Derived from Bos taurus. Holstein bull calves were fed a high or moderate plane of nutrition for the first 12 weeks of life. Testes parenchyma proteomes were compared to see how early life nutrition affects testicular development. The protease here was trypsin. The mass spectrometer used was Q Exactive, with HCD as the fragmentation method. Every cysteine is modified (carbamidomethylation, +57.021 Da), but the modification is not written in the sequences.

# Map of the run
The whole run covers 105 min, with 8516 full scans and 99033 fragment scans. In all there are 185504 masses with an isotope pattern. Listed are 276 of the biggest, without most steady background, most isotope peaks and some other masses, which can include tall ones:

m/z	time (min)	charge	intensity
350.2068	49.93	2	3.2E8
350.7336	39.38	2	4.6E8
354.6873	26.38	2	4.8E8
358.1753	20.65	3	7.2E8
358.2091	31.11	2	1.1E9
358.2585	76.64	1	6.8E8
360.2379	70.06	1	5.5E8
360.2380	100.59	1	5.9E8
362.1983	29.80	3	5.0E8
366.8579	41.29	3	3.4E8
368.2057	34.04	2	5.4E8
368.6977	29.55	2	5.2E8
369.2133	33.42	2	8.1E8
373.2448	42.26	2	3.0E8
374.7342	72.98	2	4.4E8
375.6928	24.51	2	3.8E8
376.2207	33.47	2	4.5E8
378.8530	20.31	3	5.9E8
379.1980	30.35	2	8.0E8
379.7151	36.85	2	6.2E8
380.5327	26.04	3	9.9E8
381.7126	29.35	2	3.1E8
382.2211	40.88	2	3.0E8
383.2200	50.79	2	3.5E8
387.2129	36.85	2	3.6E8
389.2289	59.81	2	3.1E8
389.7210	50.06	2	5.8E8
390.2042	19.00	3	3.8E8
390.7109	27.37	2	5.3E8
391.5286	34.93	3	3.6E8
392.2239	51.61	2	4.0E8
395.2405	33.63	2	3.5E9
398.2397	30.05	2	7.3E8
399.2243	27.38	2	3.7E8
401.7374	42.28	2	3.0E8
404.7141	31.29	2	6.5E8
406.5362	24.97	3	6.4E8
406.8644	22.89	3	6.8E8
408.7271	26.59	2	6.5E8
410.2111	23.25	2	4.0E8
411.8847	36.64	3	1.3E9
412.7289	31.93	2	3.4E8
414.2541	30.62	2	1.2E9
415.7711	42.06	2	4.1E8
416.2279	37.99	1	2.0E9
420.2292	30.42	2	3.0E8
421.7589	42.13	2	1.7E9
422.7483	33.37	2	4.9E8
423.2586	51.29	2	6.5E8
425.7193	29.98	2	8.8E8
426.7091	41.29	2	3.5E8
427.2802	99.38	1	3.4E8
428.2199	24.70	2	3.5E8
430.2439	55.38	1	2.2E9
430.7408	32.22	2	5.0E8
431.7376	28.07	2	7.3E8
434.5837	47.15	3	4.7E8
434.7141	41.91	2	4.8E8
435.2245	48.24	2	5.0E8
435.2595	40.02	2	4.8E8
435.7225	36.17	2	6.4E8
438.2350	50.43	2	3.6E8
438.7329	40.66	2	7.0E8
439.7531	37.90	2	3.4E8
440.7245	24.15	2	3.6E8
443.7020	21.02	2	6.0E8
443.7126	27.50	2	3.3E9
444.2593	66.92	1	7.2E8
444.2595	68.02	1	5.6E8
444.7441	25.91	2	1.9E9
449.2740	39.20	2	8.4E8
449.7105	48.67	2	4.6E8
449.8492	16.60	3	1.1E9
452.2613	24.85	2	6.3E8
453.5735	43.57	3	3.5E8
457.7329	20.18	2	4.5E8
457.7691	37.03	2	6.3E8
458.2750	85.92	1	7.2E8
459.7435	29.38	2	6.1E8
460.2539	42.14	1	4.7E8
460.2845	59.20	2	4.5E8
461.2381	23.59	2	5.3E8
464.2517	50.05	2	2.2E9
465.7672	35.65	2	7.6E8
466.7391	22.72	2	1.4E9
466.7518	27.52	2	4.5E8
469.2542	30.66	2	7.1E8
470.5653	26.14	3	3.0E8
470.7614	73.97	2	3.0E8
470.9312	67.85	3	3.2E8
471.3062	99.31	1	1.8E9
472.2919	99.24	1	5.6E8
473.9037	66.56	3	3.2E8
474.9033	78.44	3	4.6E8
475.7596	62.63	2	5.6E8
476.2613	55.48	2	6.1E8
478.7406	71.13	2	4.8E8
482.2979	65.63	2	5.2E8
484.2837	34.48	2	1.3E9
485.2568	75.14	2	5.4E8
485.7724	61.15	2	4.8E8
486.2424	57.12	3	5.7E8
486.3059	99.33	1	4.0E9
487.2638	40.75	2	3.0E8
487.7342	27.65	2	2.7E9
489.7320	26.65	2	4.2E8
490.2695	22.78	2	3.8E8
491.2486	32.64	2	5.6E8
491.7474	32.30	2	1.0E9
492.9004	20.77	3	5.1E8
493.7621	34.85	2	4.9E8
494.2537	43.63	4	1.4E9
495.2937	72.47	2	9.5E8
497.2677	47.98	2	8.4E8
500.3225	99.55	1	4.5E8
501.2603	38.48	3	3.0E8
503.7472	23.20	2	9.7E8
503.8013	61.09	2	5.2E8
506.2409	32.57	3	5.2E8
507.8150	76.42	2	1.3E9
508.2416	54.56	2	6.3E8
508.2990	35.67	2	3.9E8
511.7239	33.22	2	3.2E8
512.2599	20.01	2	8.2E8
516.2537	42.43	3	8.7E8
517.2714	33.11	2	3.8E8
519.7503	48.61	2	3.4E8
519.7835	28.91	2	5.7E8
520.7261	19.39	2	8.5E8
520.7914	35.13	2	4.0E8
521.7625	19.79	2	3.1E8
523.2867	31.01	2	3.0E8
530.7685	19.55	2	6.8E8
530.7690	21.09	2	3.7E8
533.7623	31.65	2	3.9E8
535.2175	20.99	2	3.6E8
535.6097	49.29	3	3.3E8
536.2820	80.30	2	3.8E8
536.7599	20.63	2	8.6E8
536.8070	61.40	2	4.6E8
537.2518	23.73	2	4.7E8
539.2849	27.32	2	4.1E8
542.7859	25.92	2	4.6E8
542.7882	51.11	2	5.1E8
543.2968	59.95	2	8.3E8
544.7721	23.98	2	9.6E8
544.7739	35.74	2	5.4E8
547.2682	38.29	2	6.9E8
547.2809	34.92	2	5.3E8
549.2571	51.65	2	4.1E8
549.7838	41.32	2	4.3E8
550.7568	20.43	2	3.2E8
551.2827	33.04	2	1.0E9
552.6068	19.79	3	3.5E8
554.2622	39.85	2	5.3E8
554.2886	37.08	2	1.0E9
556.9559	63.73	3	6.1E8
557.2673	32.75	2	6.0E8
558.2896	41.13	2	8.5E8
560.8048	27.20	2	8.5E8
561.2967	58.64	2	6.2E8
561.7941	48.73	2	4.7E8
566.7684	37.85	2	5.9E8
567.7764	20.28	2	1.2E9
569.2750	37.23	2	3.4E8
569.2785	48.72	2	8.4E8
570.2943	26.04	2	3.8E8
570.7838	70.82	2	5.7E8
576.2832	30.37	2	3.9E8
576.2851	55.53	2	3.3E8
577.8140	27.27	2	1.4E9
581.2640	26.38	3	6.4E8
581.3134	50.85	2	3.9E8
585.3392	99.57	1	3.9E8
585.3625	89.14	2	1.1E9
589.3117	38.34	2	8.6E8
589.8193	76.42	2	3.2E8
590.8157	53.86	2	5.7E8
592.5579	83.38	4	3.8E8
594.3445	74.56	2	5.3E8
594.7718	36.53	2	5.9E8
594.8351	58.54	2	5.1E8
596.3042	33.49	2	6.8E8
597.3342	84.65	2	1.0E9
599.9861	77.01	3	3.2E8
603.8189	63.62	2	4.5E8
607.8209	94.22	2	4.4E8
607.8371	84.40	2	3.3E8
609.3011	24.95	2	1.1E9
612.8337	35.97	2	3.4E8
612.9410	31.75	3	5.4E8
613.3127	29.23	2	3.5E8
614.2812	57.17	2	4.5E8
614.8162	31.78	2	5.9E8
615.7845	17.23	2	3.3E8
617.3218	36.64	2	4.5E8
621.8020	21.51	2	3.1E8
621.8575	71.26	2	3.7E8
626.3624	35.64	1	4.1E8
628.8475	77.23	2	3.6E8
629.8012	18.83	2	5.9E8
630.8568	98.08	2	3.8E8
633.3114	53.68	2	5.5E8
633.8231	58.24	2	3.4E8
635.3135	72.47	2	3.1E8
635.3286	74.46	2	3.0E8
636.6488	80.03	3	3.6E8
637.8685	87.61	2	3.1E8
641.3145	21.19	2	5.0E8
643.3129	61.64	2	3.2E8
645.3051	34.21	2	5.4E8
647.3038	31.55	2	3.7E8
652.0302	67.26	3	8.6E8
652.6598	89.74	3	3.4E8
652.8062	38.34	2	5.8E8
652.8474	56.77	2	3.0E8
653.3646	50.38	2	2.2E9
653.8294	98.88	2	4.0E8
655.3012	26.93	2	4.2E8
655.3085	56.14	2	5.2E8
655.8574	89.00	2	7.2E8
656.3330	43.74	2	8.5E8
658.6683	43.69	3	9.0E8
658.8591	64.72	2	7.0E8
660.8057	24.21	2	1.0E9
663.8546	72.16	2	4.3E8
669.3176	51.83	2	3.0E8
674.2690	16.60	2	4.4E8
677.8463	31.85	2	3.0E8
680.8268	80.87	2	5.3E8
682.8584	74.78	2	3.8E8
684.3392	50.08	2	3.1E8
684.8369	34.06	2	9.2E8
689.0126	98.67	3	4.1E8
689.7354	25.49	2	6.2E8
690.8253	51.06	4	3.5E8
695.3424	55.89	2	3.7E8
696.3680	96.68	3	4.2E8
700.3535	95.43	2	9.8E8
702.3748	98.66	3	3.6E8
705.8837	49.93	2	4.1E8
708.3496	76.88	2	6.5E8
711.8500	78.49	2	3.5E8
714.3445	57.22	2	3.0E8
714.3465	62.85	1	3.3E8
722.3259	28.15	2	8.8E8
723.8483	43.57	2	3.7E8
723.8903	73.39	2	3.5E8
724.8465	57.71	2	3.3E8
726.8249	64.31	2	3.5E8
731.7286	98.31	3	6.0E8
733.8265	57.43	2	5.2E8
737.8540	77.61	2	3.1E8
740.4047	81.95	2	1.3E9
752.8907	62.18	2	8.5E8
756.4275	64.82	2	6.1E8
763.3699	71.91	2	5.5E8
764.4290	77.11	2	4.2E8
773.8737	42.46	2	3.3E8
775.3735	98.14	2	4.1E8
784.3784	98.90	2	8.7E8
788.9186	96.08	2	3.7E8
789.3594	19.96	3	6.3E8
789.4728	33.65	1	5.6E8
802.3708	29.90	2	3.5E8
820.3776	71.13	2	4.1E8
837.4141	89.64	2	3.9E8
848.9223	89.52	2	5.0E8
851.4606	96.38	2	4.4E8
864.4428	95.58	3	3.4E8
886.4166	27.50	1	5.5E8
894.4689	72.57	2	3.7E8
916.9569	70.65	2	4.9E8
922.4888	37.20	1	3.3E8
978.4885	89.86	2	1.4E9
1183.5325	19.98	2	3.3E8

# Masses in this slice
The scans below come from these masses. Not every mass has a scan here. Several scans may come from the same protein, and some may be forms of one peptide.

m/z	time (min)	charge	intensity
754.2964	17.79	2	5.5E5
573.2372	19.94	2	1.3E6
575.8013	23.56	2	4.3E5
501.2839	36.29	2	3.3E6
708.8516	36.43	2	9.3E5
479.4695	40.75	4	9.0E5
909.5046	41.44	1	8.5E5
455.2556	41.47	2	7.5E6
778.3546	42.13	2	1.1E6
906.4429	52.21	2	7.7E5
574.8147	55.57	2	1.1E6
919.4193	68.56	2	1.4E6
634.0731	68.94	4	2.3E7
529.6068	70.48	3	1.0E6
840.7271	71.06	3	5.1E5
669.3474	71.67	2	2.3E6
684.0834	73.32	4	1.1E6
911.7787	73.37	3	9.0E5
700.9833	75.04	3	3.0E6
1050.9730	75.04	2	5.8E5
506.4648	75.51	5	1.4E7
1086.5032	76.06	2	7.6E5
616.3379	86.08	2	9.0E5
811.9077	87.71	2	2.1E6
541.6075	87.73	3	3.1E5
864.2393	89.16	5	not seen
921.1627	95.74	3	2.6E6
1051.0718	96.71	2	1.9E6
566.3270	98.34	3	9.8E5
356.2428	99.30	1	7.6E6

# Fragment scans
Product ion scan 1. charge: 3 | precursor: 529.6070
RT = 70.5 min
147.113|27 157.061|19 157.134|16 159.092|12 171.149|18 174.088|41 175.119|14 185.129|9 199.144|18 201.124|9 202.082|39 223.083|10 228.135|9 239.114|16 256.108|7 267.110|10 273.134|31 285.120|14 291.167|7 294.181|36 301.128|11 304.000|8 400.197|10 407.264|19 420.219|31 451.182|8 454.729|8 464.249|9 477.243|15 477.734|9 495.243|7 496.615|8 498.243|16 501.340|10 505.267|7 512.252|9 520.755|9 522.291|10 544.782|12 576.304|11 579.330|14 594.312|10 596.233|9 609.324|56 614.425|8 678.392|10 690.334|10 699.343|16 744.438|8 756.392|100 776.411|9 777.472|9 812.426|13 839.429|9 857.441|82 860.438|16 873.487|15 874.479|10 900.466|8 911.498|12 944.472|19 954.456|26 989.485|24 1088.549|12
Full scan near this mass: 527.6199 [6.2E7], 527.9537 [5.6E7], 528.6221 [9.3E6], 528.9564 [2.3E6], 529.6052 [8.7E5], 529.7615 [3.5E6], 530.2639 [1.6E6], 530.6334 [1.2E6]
Top candidate: NWVVVEGLNTHYR, 0.99
From: Large ribosomal subunit protein uL24m (MRPL24, Q3SYS0)
Fragment assignments: 159.092 is immonium W | 175.119 is y1+ | 273.134 is a2+ | 301.128 is b2+ | 400.197 is b3+ | 495.243 is y8++ | 544.782 is y9++ | 594.312 is y10++ | 690.334 is y5+ | 860.438 is y7+ | 989.485 is y8+ | 1088.549 is y9+
Further peaks fit a co-eluting peptide: NSTFSDIFK/2 at m/z 529.76, with 147.113 is y1+ | 202.082 is b2+ | 294.181 is y2+ | 407.264 is y3+ | 522.291 is y4+ | 609.324 is y5+ | 756.392 is y6+ | 857.441 is y7+ | 944.472 is y8+

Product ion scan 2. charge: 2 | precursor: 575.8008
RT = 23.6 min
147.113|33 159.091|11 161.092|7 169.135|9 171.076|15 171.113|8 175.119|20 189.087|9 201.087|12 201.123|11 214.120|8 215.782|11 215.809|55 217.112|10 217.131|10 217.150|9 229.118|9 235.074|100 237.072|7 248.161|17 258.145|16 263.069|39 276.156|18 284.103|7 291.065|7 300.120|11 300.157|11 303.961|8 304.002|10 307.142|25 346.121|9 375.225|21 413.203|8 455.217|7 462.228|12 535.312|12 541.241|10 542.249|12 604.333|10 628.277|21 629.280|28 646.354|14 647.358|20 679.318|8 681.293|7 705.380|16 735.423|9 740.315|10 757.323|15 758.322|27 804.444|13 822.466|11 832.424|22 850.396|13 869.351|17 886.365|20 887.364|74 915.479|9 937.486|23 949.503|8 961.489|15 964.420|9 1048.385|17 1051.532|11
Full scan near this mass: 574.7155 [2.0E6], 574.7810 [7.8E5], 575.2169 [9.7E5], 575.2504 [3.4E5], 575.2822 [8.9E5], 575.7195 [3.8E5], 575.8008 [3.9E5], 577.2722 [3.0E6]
Top candidate: VNDSTVSTVTK, 0.90
From: SAMD9 protein (SAMD9, A7E380)
Fragment assignments: 147.113 is y1+ | 214.120 is b2+ | 248.161 is y2+ | 535.312 is y5+ | 735.423 is y7+ | 804.444 is y8-H2O+ | 822.466 is y8+ | 937.486 is y9+ | 1051.532 is y10+

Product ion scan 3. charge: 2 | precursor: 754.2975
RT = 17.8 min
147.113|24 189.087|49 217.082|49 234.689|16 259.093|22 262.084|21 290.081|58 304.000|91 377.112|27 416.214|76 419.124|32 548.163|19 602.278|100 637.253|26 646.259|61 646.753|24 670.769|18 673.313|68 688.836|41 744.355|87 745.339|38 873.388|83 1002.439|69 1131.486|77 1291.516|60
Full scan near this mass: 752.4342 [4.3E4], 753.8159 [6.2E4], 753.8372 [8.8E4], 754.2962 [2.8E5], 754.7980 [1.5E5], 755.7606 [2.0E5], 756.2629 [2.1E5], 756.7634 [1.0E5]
Top candidate: SECEEEAAGEGPDK, 0.99
From: Nuclear receptor corepressor 2 (NCOR2, A0A3Q1MY21)
Fragment assignments: 147.113 is y1+ | 189.087 is a2+ | 217.082 is b2+ | 259.093 is internal EE | 262.084 is internal EC-CO | 290.081 is internal EC | 377.112 is b3+ | 416.214 is y4+ | 419.124 is internal ECE | 548.163 is internal ECEE | 602.278 is y6+ | 637.253 is y12-H2O++ | 646.259 is y12++ | 673.313 is y7+ | 744.355 is y8+ | 873.388 is y9+ | 1002.439 is y10+ | 1131.486 is y11+ | 1291.516 is y12+

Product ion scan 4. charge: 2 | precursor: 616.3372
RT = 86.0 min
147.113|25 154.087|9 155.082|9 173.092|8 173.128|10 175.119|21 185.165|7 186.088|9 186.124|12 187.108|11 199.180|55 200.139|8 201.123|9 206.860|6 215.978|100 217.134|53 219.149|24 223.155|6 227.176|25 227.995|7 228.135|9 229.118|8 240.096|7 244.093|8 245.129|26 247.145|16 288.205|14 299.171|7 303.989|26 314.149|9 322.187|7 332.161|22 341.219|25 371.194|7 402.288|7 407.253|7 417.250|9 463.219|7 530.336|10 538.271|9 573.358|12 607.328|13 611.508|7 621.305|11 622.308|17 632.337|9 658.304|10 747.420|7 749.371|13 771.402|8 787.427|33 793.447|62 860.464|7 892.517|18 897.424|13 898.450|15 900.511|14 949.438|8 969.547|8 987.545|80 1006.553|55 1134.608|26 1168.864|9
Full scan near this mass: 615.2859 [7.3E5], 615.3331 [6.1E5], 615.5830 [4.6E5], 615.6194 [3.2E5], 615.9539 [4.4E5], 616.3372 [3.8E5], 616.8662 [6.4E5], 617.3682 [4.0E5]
Top candidate: PFSIQELELR, 0.99
From: Nuclear receptor corepressor 2 (NCOR2, A0A3Q1MY21)
Fragment assignments: 175.119 is y1+ | 217.134 is a2+ | 245.129 is b2+ | 288.205 is y2+ | 314.149 is b3-H2O+ | 332.161 is b3+ | 371.194 is internal IQE | 417.250 is y3+ | 530.336 is y4+ | 607.328 is p-H2O++ | 787.427 is y6+ | 900.511 is y7+ | 969.547 is y8-H2O+ | 987.545 is y8+ | 1134.608 is y9+

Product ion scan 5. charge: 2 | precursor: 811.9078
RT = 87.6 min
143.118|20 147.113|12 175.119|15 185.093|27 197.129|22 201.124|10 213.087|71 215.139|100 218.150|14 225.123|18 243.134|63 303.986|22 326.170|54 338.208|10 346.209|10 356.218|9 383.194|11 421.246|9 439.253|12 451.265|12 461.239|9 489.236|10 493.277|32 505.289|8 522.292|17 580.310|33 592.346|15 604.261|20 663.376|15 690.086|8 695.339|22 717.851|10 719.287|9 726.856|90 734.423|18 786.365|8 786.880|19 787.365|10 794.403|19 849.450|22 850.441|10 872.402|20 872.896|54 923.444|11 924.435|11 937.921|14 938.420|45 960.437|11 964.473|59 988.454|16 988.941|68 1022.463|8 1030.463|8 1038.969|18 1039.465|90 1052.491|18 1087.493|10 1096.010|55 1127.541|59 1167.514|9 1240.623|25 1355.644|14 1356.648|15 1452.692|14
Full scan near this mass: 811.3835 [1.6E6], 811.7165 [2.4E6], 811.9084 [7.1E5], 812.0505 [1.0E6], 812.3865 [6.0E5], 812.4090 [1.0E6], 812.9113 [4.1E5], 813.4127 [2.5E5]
Top candidate: GIPDLYDDAAVFQAK, 0.99
From: Squalene monooxygenase (SQLE, A5D9A8)
Fragment assignments: 143.118 is a2+ | 147.113 is y1+ | 201.124 is y2-NH3+ | 218.150 is y2+ | 326.170 is internal IPD | 346.209 is y3+ | 383.194 is b4+ | 439.253 is internal IPDL | 489.236 is internal PDLY | 493.277 is y4+ | 592.346 is y5+ | 604.261 is internal PDLYD | 663.376 is y6+ | 717.851 is y13-H2O++ | 719.287 is internal PDLYDD | 726.856 is y13++ | 734.423 is y7+ | 849.450 is y8+ | 960.437 is b9+ | 964.473 is y9+ | 1127.541 is y10+ | 1240.623 is y11+ | 1355.644 is y12+ | 1356.648 is y12+ iso1 | 1452.692 is y13+

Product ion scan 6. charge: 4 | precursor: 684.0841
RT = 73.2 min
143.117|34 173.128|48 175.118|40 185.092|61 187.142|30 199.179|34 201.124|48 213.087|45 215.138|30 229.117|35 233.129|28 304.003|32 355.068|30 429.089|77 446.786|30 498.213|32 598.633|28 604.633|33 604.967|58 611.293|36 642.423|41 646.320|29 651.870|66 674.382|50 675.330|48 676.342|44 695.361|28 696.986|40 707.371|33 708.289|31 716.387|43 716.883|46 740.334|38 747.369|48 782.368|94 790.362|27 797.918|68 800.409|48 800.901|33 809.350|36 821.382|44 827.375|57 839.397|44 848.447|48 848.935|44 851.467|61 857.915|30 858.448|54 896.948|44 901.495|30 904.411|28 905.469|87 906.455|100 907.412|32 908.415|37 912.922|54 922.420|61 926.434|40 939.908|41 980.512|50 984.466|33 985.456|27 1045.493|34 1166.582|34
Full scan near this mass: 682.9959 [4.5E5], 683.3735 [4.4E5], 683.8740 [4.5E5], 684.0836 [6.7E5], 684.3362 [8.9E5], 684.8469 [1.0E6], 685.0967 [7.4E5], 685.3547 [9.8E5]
Top candidate: DPSEAHALTPDTEPSFHQVVETVAR, 0.90
From: Arylsulfatase L (ARSL, A0AAA9SHX7)
Fragment assignments: 175.118 is y1+ | 185.092 is a2+ | 213.087 is b2+ | 604.633 is y16+++ | 604.967 is y16+++ iso1 | 674.382 is y6+ | 708.289 is b7+ | 800.409 is y14++ | 821.382 is b8+ | 857.915 is y15++ | 901.495 is y8+ | 904.411 is b9-H2O+ | 906.455 is y16++ | 922.420 is b9+
Further peaks fit a co-eluting peptide: HVM[+15.9949]NLESVNTYEGTHDIHALILGR/4 at m/z 684.60, with 498.213 is b4+ | 611.293 is b5+ | 642.423 is y6+ | 740.334 is b6+ | 926.434 is b8+

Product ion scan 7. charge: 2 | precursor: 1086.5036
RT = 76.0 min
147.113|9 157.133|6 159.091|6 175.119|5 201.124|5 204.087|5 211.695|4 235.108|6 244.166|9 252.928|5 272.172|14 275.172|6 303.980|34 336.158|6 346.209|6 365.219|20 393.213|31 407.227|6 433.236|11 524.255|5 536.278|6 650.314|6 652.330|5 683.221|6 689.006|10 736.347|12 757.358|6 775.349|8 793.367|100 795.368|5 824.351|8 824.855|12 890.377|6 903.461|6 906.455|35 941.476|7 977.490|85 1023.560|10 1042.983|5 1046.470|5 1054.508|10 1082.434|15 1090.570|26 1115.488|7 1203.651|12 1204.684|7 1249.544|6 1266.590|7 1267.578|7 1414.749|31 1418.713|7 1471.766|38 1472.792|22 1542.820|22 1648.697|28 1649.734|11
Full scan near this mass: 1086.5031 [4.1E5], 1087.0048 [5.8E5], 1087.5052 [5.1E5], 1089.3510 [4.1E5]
Top candidate: no peptide assigned

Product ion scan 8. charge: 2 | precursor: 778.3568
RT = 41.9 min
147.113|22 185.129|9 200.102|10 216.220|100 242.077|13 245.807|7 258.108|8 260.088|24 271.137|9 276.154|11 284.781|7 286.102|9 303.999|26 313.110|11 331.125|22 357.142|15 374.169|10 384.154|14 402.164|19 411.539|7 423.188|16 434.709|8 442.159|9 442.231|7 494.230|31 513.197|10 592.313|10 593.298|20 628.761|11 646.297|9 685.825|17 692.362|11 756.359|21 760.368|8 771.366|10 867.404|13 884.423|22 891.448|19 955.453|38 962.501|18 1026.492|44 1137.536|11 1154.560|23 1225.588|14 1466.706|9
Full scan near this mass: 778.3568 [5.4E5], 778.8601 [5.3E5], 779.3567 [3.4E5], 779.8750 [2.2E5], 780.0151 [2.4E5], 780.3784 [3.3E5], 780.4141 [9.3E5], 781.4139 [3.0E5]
Top candidate: GSDAAQAAQYVAM[+15.9949]EK, 0.99
From: KIAA1217 (KIAA1217, A0A3Q1N716)
Fragment assignments: 147.113 is y1+ | 200.102 is internal AQ | 242.077 is b3-H2O+ | 258.108 is internal DAA | 260.088 is b3+ | 276.154 is y2+ | 313.110 is b4-H2O+ | 331.125 is b4+ | 374.169 is a5+ | 384.154 is b5-H2O+ | 402.164 is b5+ | 423.188 is y3+ | 494.230 is y4+ | 513.197 is b6-NH3+ | 593.298 is y5+ | 692.362 is y6-CH4SO+ | 756.359 is y6+ | 867.404 is y7-NH3+ | 884.423 is y7+ | 955.453 is y8+ | 962.501 is y9-CH4SO+ | 1026.492 is y9+ | 1137.536 is y10-NH3+ | 1154.560 is y10+ | 1225.588 is y11+

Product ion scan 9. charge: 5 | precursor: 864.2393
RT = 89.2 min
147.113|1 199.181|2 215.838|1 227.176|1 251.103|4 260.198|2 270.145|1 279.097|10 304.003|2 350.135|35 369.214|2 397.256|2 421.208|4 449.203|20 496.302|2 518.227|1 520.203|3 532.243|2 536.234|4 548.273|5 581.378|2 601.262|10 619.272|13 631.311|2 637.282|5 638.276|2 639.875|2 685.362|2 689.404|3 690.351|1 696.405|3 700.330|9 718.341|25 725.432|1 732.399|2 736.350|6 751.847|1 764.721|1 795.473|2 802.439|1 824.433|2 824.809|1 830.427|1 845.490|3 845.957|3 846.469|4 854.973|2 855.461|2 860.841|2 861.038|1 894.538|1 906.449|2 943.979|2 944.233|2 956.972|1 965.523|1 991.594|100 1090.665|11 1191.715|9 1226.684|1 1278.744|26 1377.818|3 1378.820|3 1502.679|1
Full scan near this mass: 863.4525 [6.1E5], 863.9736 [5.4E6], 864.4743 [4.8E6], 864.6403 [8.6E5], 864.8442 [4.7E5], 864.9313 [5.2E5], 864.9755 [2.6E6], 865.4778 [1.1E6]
Top candidate: VTHHAPPLLFDLSRDPSEAHALTPDTEPSFHQVVETVAR, 0.60
From: Arylsulfatase L (ARSL, A0AAA9SHX7), if the peptide is right
Fragment assignments: 685.362 is y12++ | 764.721 is b21+++ | 860.841 is p-NH3^5 | 861.038 is p-NH3^5 iso1 | 906.449 is y16++ | 956.972 is y17++
Further peaks fit a co-eluting peptide: DYAVSTVPVVDALHLK/2 at m/z 863.97, with 147.113 is y1+ | 260.198 is y2+ | 279.097 is b2+ | 350.135 is b3+ | 397.256 is y3+ | 449.203 is b4+ | 536.234 is b5+ | 581.378 is y5+ | 637.282 is b6+ | 696.405 is y6+ | 736.350 is b7+ | 795.473 is y7+ | 894.538 is y8+ | 991.594 is y9+ | 1090.665 is y10+ | 1191.715 is y11+ | 1278.744 is y12+ | 1377.818 is y13+

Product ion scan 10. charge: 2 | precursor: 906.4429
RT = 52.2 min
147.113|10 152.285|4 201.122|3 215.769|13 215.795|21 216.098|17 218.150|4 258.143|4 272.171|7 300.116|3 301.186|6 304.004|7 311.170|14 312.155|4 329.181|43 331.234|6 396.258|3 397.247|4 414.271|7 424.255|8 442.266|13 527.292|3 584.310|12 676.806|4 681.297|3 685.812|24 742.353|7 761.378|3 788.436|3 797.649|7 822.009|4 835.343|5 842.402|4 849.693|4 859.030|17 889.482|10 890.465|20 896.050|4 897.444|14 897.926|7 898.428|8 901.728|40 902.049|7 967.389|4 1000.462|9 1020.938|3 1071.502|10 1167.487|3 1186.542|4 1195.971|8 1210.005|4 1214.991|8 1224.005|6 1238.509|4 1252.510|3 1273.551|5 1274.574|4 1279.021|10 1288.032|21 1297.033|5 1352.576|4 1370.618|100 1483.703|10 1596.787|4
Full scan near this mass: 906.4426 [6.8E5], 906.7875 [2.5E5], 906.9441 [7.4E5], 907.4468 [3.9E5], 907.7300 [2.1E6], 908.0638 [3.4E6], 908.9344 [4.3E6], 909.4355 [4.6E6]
Top candidate: QSLLPSDAGTEEGPSAPR, 0.99
From: Tight junction associated protein 1 (TJAP1, A0A3Q1M4E6)
Fragment assignments: 201.122 is internal SL | 216.098 is b2+ | 272.171 is y2+ | 301.186 is a3+ | 311.170 is b3-H2O+ | 312.155 is b3-NH3+ | 329.181 is b3+ | 414.271 is a4+ | 424.255 is b4-H2O+ | 442.266 is b4+ | 527.292 is y5+ | 584.310 is y6+ | 676.806 is y14-H2O++ | 685.812 is y14++ | 742.353 is y15++ | 842.402 is y8+ | 897.444 is p-H2O++ | 897.926 is p-NH3++ | 898.428 is p-NH3++ iso1 | 1000.462 is y10+ | 1071.502 is y11+ | 1186.542 is y12+ | 1273.551 is y13+ | 1370.618 is y14+ | 1483.703 is y15+ | 1596.787 is y16+

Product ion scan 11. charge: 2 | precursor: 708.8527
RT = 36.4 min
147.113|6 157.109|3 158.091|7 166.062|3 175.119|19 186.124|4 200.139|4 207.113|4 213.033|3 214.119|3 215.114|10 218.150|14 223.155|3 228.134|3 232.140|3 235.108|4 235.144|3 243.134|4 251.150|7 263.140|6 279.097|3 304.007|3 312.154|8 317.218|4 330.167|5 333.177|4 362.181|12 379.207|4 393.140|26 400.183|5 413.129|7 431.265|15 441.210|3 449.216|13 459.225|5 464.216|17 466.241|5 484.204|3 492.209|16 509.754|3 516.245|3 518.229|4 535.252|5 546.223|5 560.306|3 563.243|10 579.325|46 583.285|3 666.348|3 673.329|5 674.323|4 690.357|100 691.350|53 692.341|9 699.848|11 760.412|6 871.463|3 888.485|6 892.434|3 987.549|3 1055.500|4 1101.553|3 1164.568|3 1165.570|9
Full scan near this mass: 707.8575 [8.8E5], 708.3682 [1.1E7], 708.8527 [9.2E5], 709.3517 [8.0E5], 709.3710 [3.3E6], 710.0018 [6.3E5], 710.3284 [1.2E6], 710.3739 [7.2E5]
Top candidate: QGEDVQTVNIDAK, 0.90
From: KIAA1217 (KIAA1217, A0A3Q1N716)
Fragment assignments: 147.113 is y1+ | 158.091 is a2+ | 200.139 is y2-H2O+ | 218.150 is y2+ | 333.177 is y3+ | 413.129 is b4-NH3+ | 560.306 is y5+ | 699.848 is p-H2O++ | 888.485 is y8+ | 987.549 is y9+

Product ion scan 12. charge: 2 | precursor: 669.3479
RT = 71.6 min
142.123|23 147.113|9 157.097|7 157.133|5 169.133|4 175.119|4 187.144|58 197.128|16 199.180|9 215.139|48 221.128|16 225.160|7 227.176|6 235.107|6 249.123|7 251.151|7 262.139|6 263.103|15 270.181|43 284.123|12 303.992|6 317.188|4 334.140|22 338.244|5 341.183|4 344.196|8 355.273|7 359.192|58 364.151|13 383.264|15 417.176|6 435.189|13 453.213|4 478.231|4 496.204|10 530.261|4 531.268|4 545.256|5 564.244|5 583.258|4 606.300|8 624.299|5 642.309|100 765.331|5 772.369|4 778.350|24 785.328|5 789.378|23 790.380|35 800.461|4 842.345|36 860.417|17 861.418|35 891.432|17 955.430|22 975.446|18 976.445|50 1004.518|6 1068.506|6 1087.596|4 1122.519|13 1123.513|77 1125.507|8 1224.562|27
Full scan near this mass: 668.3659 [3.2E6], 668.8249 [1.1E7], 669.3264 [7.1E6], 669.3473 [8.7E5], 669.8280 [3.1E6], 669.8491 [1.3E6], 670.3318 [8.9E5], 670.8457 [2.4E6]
Top candidate: GVLLLGDAYNM[+15.9949]R, 0.90
From: Squalene monooxygenase (SQLE, A5D9A8)
Fragment assignments: 157.097 is b2+ | 175.119 is y1+ | 270.181 is b3+ | 383.264 is b4+ | 606.300 is y5-CH4SO+ | 778.350 is y7-CH4SO+ | 785.328 is y6+ | 842.345 is y7+ | 891.432 is y8-CH4SO+ | 955.430 is y8+ | 1004.518 is y9-CH4SO+ | 1068.506 is y9+
Further peaks fit a co-eluting peptide: ITFDAFPGEPDK/2 at m/z 668.82, with 147.113 is y1+ | 215.139 is b2+ | 262.139 is y2+ | 359.192 is y3+ | 545.256 is y5+ | 642.309 is y6+ | 789.378 is y7+ | 860.417 is y8+ | 975.446 is y9+

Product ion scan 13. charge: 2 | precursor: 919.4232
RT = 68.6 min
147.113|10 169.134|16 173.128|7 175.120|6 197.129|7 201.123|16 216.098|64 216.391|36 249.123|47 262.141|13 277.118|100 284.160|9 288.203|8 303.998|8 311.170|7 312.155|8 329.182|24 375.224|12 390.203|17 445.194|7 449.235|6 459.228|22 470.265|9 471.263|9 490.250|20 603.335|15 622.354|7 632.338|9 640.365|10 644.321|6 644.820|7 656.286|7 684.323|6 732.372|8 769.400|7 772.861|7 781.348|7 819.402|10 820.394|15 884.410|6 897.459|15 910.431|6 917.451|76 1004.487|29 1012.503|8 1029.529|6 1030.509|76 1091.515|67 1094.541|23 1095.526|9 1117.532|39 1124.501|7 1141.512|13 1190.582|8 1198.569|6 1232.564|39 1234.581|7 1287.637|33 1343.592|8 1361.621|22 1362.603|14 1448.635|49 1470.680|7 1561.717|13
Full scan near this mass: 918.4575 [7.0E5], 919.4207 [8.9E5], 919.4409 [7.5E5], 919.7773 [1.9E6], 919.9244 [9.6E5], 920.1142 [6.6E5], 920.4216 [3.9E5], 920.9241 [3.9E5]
Top candidate: FELSEDSPNSELDLDK, 0.99
From: KIAA1217 (KIAA1217, A0A3Q1N716)
Fragment assignments: 147.113 is y1+ | 173.128 is internal LS-CO | 201.123 is internal LS | 249.123 is a2+ | 262.141 is y2+ | 277.118 is b2+ | 375.224 is y3+ | 390.203 is b3+ | 445.194 is internal LSED | 459.228 is b4-H2O+ | 490.250 is y4+ | 603.335 is y5+ | 656.286 is internal PNSELD | 732.372 is y6+ | 772.861 is y14-NH3++ | 819.402 is y7+ | 1012.503 is y9-H2O+ | 1030.509 is y9+ | 1117.532 is y10+ | 1232.564 is y11+ | 1343.592 is y12-H2O+ | 1361.621 is y12+ | 1448.635 is y13+ | 1561.717 is y14+
Further peaks fit a co-eluting peptide: SQLPTLEQDGGTQNPVSSPGMSQELR/3 at m/z 919.44, with 175.120 is y1+ | 216.098 is b2+ | 288.203 is y2+ | 329.182 is b3+ | 632.338 is y5+ | 640.365 is b6+ | 820.394 is y7+ | 917.451 is y8+ | 1004.487 is y9+ | 1091.515 is y10+ | 1190.582 is y11+ | 1287.637 is y12+

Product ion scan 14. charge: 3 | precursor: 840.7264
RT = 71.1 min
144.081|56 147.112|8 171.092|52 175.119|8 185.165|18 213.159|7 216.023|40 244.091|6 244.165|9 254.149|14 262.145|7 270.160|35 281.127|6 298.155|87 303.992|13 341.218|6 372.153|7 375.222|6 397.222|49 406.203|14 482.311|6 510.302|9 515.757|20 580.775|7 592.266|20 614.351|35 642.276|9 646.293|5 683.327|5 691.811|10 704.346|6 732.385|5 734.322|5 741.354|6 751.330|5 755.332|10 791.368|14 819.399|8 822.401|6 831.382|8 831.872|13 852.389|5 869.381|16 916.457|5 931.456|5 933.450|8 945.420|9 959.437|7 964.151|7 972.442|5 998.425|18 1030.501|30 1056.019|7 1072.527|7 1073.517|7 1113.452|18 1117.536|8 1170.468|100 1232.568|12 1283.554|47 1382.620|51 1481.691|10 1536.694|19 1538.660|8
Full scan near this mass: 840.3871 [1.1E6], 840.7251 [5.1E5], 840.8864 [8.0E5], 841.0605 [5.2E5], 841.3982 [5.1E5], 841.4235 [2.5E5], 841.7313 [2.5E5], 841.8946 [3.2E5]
Compared with scan 13, this peptide measures about 682.33 Da heavier. Shared peaks include scan 13's y1+, y2+, y3+, y6+, y7+, y9+, y10+ and y11+. Shifted by that mass: scan 13's b2+ to 959.437 (b9+ here), b3+ to 1072.527 (b10+ here).
Top candidate: GDAPVDKFELSEDSPNSELDLDK, 0.90
From: KIAA1217 (KIAA1217, A0A3Q1N716)
Fragment assignments: 147.112 is y1+ | 244.091 is b3+ | 262.145 is y2+ | 375.222 is y3+ | 515.757 is y9++ | 683.327 is b7+ | 732.385 is y6+ | 819.399 is y7+ | 933.450 is y8+ | 959.437 is b9+ | 1030.501 is y9+ | 1072.527 is b10+ | 1117.536 is y10+ | 1232.568 is y11+

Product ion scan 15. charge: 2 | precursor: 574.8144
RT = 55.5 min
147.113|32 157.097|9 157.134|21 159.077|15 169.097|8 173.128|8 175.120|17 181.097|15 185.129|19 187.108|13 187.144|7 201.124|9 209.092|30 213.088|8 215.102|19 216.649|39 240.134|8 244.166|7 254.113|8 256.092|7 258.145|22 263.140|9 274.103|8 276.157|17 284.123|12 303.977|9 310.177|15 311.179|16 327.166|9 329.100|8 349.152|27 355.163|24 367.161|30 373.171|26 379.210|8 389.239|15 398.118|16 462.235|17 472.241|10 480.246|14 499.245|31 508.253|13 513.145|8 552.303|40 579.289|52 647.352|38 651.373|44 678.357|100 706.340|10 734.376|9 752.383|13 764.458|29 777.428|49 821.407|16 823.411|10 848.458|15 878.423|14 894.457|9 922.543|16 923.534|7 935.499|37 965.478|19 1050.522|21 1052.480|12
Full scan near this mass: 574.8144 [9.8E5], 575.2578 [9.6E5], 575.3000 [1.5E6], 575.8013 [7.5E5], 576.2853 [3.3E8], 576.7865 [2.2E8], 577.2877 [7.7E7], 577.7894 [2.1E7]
Top candidate: EPGTLVYIEK, 0.99
From: KIAA1217 (KIAA1217, A0A3Q1N716)
Fragment assignments: 147.113 is y1+ | 209.092 is b2-H2O+ | 258.145 is y2-H2O+ | 276.157 is y2+ | 284.123 is b3+ | 367.161 is b4-H2O+ | 389.239 is y3+ | 480.246 is b5-H2O+ | 552.303 is y4+ | 651.373 is y5+ | 764.458 is y6+

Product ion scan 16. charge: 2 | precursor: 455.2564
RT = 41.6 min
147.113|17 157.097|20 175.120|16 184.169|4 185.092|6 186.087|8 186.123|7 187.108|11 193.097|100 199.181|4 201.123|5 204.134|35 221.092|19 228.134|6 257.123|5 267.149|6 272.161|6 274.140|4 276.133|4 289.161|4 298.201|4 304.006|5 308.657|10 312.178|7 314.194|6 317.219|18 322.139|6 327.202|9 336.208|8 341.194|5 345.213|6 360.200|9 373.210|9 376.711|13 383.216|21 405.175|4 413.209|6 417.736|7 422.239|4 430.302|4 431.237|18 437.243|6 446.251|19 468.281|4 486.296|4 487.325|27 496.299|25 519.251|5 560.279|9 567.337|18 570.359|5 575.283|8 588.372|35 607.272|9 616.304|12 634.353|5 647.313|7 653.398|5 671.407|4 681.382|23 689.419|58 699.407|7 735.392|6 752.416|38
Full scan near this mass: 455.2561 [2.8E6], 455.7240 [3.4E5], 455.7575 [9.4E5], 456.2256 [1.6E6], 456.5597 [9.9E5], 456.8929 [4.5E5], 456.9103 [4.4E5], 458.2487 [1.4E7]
Top candidate: GYTTGLIGK, 0.99
From: Arylsulfatase L (ARSL, A0AAA9SHX7)
Fragment assignments: 147.113 is y1+ | 186.123 is y2-H2O+ | 187.108 is y2-NH3+ | 193.097 is a2+ | 204.134 is y2+ | 221.092 is b2+ | 272.161 is internal TGL | 317.219 is y3+ | 322.139 is b3+ | 336.208 is y7-H2O++ | 345.213 is y7++ | 373.210 is internal TTGL | 405.175 is b4-H2O+ | 417.736 is y8-H2O++ | 430.302 is y4+ | 446.251 is p-H2O++ | 487.325 is y5+ | 570.359 is y6-H2O+ | 575.283 is b6-H2O+ | 588.372 is y6+ | 671.407 is y7-H2O+ | 689.419 is y7+

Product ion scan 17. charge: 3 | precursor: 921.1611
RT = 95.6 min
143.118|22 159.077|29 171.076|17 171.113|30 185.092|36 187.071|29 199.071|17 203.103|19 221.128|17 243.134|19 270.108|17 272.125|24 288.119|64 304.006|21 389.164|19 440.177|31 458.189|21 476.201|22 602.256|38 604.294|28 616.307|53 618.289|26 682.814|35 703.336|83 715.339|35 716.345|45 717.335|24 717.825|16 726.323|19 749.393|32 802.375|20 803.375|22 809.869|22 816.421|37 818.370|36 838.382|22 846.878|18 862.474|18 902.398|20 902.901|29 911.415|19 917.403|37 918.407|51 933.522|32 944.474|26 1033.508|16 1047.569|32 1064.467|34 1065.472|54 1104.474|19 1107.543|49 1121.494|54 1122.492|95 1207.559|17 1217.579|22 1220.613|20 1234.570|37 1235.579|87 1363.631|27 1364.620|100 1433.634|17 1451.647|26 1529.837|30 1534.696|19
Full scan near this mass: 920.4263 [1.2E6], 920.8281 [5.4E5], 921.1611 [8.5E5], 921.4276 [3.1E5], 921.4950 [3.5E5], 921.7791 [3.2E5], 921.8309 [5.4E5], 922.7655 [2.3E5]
Top candidate: ANHAELILANPSPVLIYQISPNETR picked at isotope +1, 0.90
From: Squalene monooxygenase (SQLE, A5D9A8)
Fragment assignments: 616.307 is y5+ | 618.289 is b6-H2O+ | 703.336 is y6+ | 749.393 is b7+ | 816.421 is y7+ | 862.474 is b8+ | 933.522 is b9+ | 944.474 is y8+ | 1047.569 is b10+ | 1107.543 is y9+ | 1220.613 is y10+ | 1529.837 is y13+

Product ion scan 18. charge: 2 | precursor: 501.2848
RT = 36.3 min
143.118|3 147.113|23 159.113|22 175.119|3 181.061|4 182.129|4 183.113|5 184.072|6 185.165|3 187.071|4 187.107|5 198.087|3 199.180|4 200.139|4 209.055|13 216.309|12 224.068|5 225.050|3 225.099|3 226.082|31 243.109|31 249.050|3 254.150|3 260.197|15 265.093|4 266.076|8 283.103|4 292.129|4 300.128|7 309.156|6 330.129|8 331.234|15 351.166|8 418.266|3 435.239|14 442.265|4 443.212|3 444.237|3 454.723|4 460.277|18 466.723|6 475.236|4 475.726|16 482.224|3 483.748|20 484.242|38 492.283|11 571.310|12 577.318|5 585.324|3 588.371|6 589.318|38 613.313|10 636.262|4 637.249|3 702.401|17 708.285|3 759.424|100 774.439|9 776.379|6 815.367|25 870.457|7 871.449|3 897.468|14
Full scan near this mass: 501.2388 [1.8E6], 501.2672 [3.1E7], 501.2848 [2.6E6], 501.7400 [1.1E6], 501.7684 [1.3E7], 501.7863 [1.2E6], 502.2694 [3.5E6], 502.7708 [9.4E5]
Top candidate: QVGEAVASLK, 0.75
From: KIAA1217 (KIAA1217, A0A3Q1N716), if the peptide is right
Fragment assignments: 147.113 is y1+ | 200.139 is a2+ | 260.197 is y2+ | 418.266 is y4+ | 492.283 is p-H2O++ | 588.371 is y6+ | 774.439 is y8+
Further peaks fit a co-eluting peptide: NQGIEEALK/2 at m/z 501.27, with 243.109 is b2+ | 300.128 is b3+ | 331.234 is y3+ | 460.277 is y4+ | 589.318 is y5+ | 702.401 is y6+ | 759.424 is y7+

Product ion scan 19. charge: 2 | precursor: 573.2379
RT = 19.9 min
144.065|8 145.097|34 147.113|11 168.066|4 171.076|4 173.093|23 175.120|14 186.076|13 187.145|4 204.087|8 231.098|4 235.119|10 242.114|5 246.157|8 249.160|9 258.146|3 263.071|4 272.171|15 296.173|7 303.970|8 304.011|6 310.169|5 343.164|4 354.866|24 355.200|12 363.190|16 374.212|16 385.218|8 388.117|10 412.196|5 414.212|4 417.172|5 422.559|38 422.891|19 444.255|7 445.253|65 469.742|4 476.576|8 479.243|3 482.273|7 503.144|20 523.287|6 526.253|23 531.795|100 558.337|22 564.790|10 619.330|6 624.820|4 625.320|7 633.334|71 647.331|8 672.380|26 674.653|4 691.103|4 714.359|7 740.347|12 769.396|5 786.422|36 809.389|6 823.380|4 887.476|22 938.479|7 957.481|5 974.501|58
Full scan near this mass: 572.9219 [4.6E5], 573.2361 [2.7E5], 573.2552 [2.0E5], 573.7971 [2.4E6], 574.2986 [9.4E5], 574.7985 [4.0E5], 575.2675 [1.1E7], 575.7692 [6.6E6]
Top candidate: EEM[+15.9949]DVYSEK, 0.90
From: Collectin-43 (CL43, P42916)
Fragment assignments: 147.113 is y1+ | 231.098 is a2+ | 258.146 is y2-H2O+ | 363.190 is y3+ | 388.117 is b3-H2O+ | 503.144 is b4-H2O+ | 526.253 is y4+ | 625.320 is y5+ | 740.347 is y6+ | 823.380 is y7-CH4SO+

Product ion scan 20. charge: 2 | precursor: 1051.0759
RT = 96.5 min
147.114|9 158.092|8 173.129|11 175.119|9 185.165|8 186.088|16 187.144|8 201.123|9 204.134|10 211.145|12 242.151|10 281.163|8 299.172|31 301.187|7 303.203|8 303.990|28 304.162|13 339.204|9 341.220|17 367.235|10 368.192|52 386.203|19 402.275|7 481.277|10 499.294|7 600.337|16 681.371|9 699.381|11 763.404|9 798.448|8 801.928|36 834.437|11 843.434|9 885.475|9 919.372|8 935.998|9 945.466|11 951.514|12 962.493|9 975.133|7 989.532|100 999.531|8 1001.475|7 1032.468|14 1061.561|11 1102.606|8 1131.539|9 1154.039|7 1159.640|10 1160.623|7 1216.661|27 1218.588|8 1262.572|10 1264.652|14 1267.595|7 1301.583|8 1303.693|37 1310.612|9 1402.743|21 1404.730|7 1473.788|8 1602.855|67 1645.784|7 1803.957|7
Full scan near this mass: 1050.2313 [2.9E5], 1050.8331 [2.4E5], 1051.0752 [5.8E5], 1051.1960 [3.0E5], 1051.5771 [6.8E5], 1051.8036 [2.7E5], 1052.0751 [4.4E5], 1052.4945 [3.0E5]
Top candidate: VLQWTAVSGGLPPSEITFAK, 0.90
From: Arylsulfatase L (ARSL, A0AAA9SHX7)
Fragment assignments: 147.114 is y1+ | 185.165 is a2+ | 201.123 is y2-NH3+ | 341.220 is b3+ | 681.371 is b6-H2O+ | 699.381 is b6+ | 798.448 is b7+ | 885.475 is b8+ | 935.998 is y18-H2O++ | 989.532 is y9+ | 999.531 is b10+ | 1102.606 is y10+ | 1159.640 is y11+ | 1216.661 is y12+ | 1303.693 is y13+ | 1402.743 is y14+ | 1473.788 is y15+
Further peaks fit a co-eluting peptide: NAISLPQLNQAAYDSLVVGK/2 at m/z 1051.07, with 186.088 is b2+ | 204.134 is y2+ | 299.172 is b3+ | 303.203 is y3+ | 386.203 is b4+ | 402.275 is y4+ | 951.514 is y9+ | 1264.652 is y12+ | 1602.855 is y15+

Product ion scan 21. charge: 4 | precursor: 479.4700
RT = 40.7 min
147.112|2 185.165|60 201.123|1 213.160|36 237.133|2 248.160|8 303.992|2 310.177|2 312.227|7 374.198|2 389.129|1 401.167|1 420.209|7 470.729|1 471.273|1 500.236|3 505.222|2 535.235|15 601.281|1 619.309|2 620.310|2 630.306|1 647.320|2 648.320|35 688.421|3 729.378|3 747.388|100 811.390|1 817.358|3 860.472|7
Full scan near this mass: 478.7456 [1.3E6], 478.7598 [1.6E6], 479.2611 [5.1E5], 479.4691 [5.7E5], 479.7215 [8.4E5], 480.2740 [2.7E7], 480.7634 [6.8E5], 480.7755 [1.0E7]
Top candidate: VHYTTPDFHPEGAGACR, 0.60
From: a variant or close relative of Arylsulfatase L (ARSL, A0AAA9SHX7), if the peptide is right
Fragment assignments: 237.133 is b2+ | 817.358 is y8+

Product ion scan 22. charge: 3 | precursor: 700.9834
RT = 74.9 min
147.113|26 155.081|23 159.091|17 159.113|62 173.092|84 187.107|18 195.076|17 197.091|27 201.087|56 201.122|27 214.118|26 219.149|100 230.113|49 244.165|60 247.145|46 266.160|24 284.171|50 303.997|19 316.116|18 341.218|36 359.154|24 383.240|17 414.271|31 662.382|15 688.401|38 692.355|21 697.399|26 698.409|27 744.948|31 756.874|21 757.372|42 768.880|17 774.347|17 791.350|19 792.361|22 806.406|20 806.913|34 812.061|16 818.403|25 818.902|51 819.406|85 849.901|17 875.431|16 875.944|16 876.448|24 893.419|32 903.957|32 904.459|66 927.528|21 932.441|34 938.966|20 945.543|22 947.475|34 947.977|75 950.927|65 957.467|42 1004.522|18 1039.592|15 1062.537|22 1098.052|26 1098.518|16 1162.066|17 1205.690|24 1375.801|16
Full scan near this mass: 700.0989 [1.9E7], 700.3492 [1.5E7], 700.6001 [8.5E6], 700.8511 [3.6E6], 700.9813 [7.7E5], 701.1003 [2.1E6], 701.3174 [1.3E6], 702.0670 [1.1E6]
Top candidate: AEDSGEYHCVYQFLSAPK, 0.90
From: Neuroplastin (NPTN, A0A3Q1LL79)
Fragment assignments: 147.113 is y1+ | 173.092 is a2+ | 201.087 is b2+ | 244.165 is y2+ | 316.116 is b3+ | 662.382 is y6+ | 756.874 is y12++ | 849.901 is y14++ | 893.419 is y15++ | 950.927 is y16++

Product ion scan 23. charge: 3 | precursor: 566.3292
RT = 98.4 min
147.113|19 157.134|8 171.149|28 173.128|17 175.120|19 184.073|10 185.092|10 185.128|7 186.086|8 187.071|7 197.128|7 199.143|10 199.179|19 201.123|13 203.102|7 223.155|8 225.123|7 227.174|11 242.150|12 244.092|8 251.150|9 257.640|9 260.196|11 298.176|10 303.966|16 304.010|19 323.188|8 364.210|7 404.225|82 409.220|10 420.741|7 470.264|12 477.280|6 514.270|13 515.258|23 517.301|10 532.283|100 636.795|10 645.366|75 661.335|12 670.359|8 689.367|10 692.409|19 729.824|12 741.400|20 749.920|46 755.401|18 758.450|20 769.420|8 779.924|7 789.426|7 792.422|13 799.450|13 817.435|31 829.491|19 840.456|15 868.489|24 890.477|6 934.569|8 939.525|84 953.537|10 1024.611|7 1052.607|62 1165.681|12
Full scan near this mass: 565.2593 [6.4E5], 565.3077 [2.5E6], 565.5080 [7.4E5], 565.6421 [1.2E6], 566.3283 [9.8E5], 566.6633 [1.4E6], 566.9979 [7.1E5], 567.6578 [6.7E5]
Top candidate: VVDGRDLLALLQGTAR, 0.99
From: Arylsulfatase L (ARSL, A0AAA9SHX7)
Fragment assignments: 157.134 is internal LA-CO | 171.149 is a2+ | 175.120 is y1+ | 185.128 is internal LA | 186.086 is internal QG | 199.143 is b2+ | 199.179 is internal LL-CO | 227.174 is internal LL | 242.150 is internal LQ | 257.640 is y5-H2O++ | 323.188 is y6++ | 404.225 is y4+ | 470.264 is b9++ | 514.270 is y5-H2O+ | 515.258 is y5-NH3+ | 532.283 is y5+ | 645.366 is y6+ | 692.409 is y13++ | 741.400 is y14-NH3++ | 749.920 is y14++ | 755.401 is b7+ | 758.450 is y7+ | 799.450 is y15++ | 829.491 is y8+ | 868.489 is b8+ | 939.525 is b9+ | 1024.611 is a10+ | 1052.607 is b10+ | 1165.681 is b11+

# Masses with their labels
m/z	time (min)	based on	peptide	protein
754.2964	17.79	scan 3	SECEEEAAGEGPDK	NCOR2
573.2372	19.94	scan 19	EEM[+15.9949]DVYSEK	CL43
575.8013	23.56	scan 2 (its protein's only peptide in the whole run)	VNDSTVSTVTK	SAMD9 (rests on one peptide)
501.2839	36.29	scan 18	QVGEAVASLK (uncertain)	KIAA1217 (A0A3Q1N716), if the peptide is right
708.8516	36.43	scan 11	QGEDVQTVNIDAK	KIAA1217 (A0A3Q1N716)
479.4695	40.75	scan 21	VHYTTPDFHPEGAGACR (uncertain)	a variant or close relative of ARSL, if the peptide is right
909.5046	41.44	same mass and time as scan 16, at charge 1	GYTTGLIGK	ARSL
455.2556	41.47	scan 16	GYTTGLIGK	ARSL
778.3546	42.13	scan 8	GSDAAQAAQYVAM[+15.9949]EK	KIAA1217 (A0A3Q1N716)
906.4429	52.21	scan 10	QSLLPSDAGTEEGPSAPR	TJAP1
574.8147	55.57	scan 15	EPGTLVYIEK	KIAA1217 (A0A3Q1N716)
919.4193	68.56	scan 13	FELSEDSPNSELDLDK	KIAA1217 (A0A3Q1N716)
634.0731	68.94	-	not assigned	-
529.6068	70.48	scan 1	NWVVVEGLNTHYR	MRPL24
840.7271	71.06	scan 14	GDAPVDKFELSEDSPNSELDLDK	KIAA1217 (A0A3Q1N716)
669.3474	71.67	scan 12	GVLLLGDAYNM[+15.9949]R	SQLE
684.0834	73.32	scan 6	DPSEAHALTPDTEPSFHQVVETVAR	ARSL
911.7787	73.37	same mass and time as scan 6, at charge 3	DPSEAHALTPDTEPSFHQVVETVAR	ARSL
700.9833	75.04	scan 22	AEDSGEYHCVYQFLSAPK	NPTN
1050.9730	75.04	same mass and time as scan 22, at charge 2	AEDSGEYHCVYQFLSAPK	NPTN
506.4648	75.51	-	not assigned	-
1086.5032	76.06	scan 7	not assigned	-
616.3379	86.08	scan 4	PFSIQELELR	NCOR2
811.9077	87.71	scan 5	GIPDLYDDAAVFQAK	SQLE
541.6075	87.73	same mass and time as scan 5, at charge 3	GIPDLYDDAAVFQAK	SQLE
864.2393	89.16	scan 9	VTHHAPPLLFDLSRDPSEAHALTPDTEPSFHQVVETVAR (uncertain)	ARSL, if the peptide is right
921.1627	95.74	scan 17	ANHAELILANPSPVLIYQISPNETR picked at isotope +1	SQLE
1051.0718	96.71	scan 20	VLQWTAVSGGLPPSEITFAK	ARSL
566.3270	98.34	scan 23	VVDGRDLLALLQGTAR	ARSL
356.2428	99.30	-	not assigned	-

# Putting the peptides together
- Scans 3 and 4: 2 peptides of Nuclear receptor corepressor 2 (NCOR2, A0A3Q1MY21). These scans cover residues 869-882 and 2054-2063 of its 2578 residues.
- Scans 5, 12 and 17: 3 peptides of Squalene monooxygenase (SQLE, A5D9A8). These scans cover residues 317-341, 400-411 and 435-449 of its 572 residues.
- Scans 6, 16, 20 and 23: 4 peptides of Arylsulfatase L (ARSL, A0AAA9SHX7). These scans cover residues 108-127, 133-141, 428-443 and 516-540 of its 586 residues. Scans 9 and 21 may belong here too.
- Scans 8, 11, 13, 14 and 15: 5 peptides of KIAA1217 (KIAA1217, A0A3Q1N716). These scans cover residues 514-523, 828-842, 1013-1035 and 1404-1416 of its 1937 residues. Scan 18 may belong here too.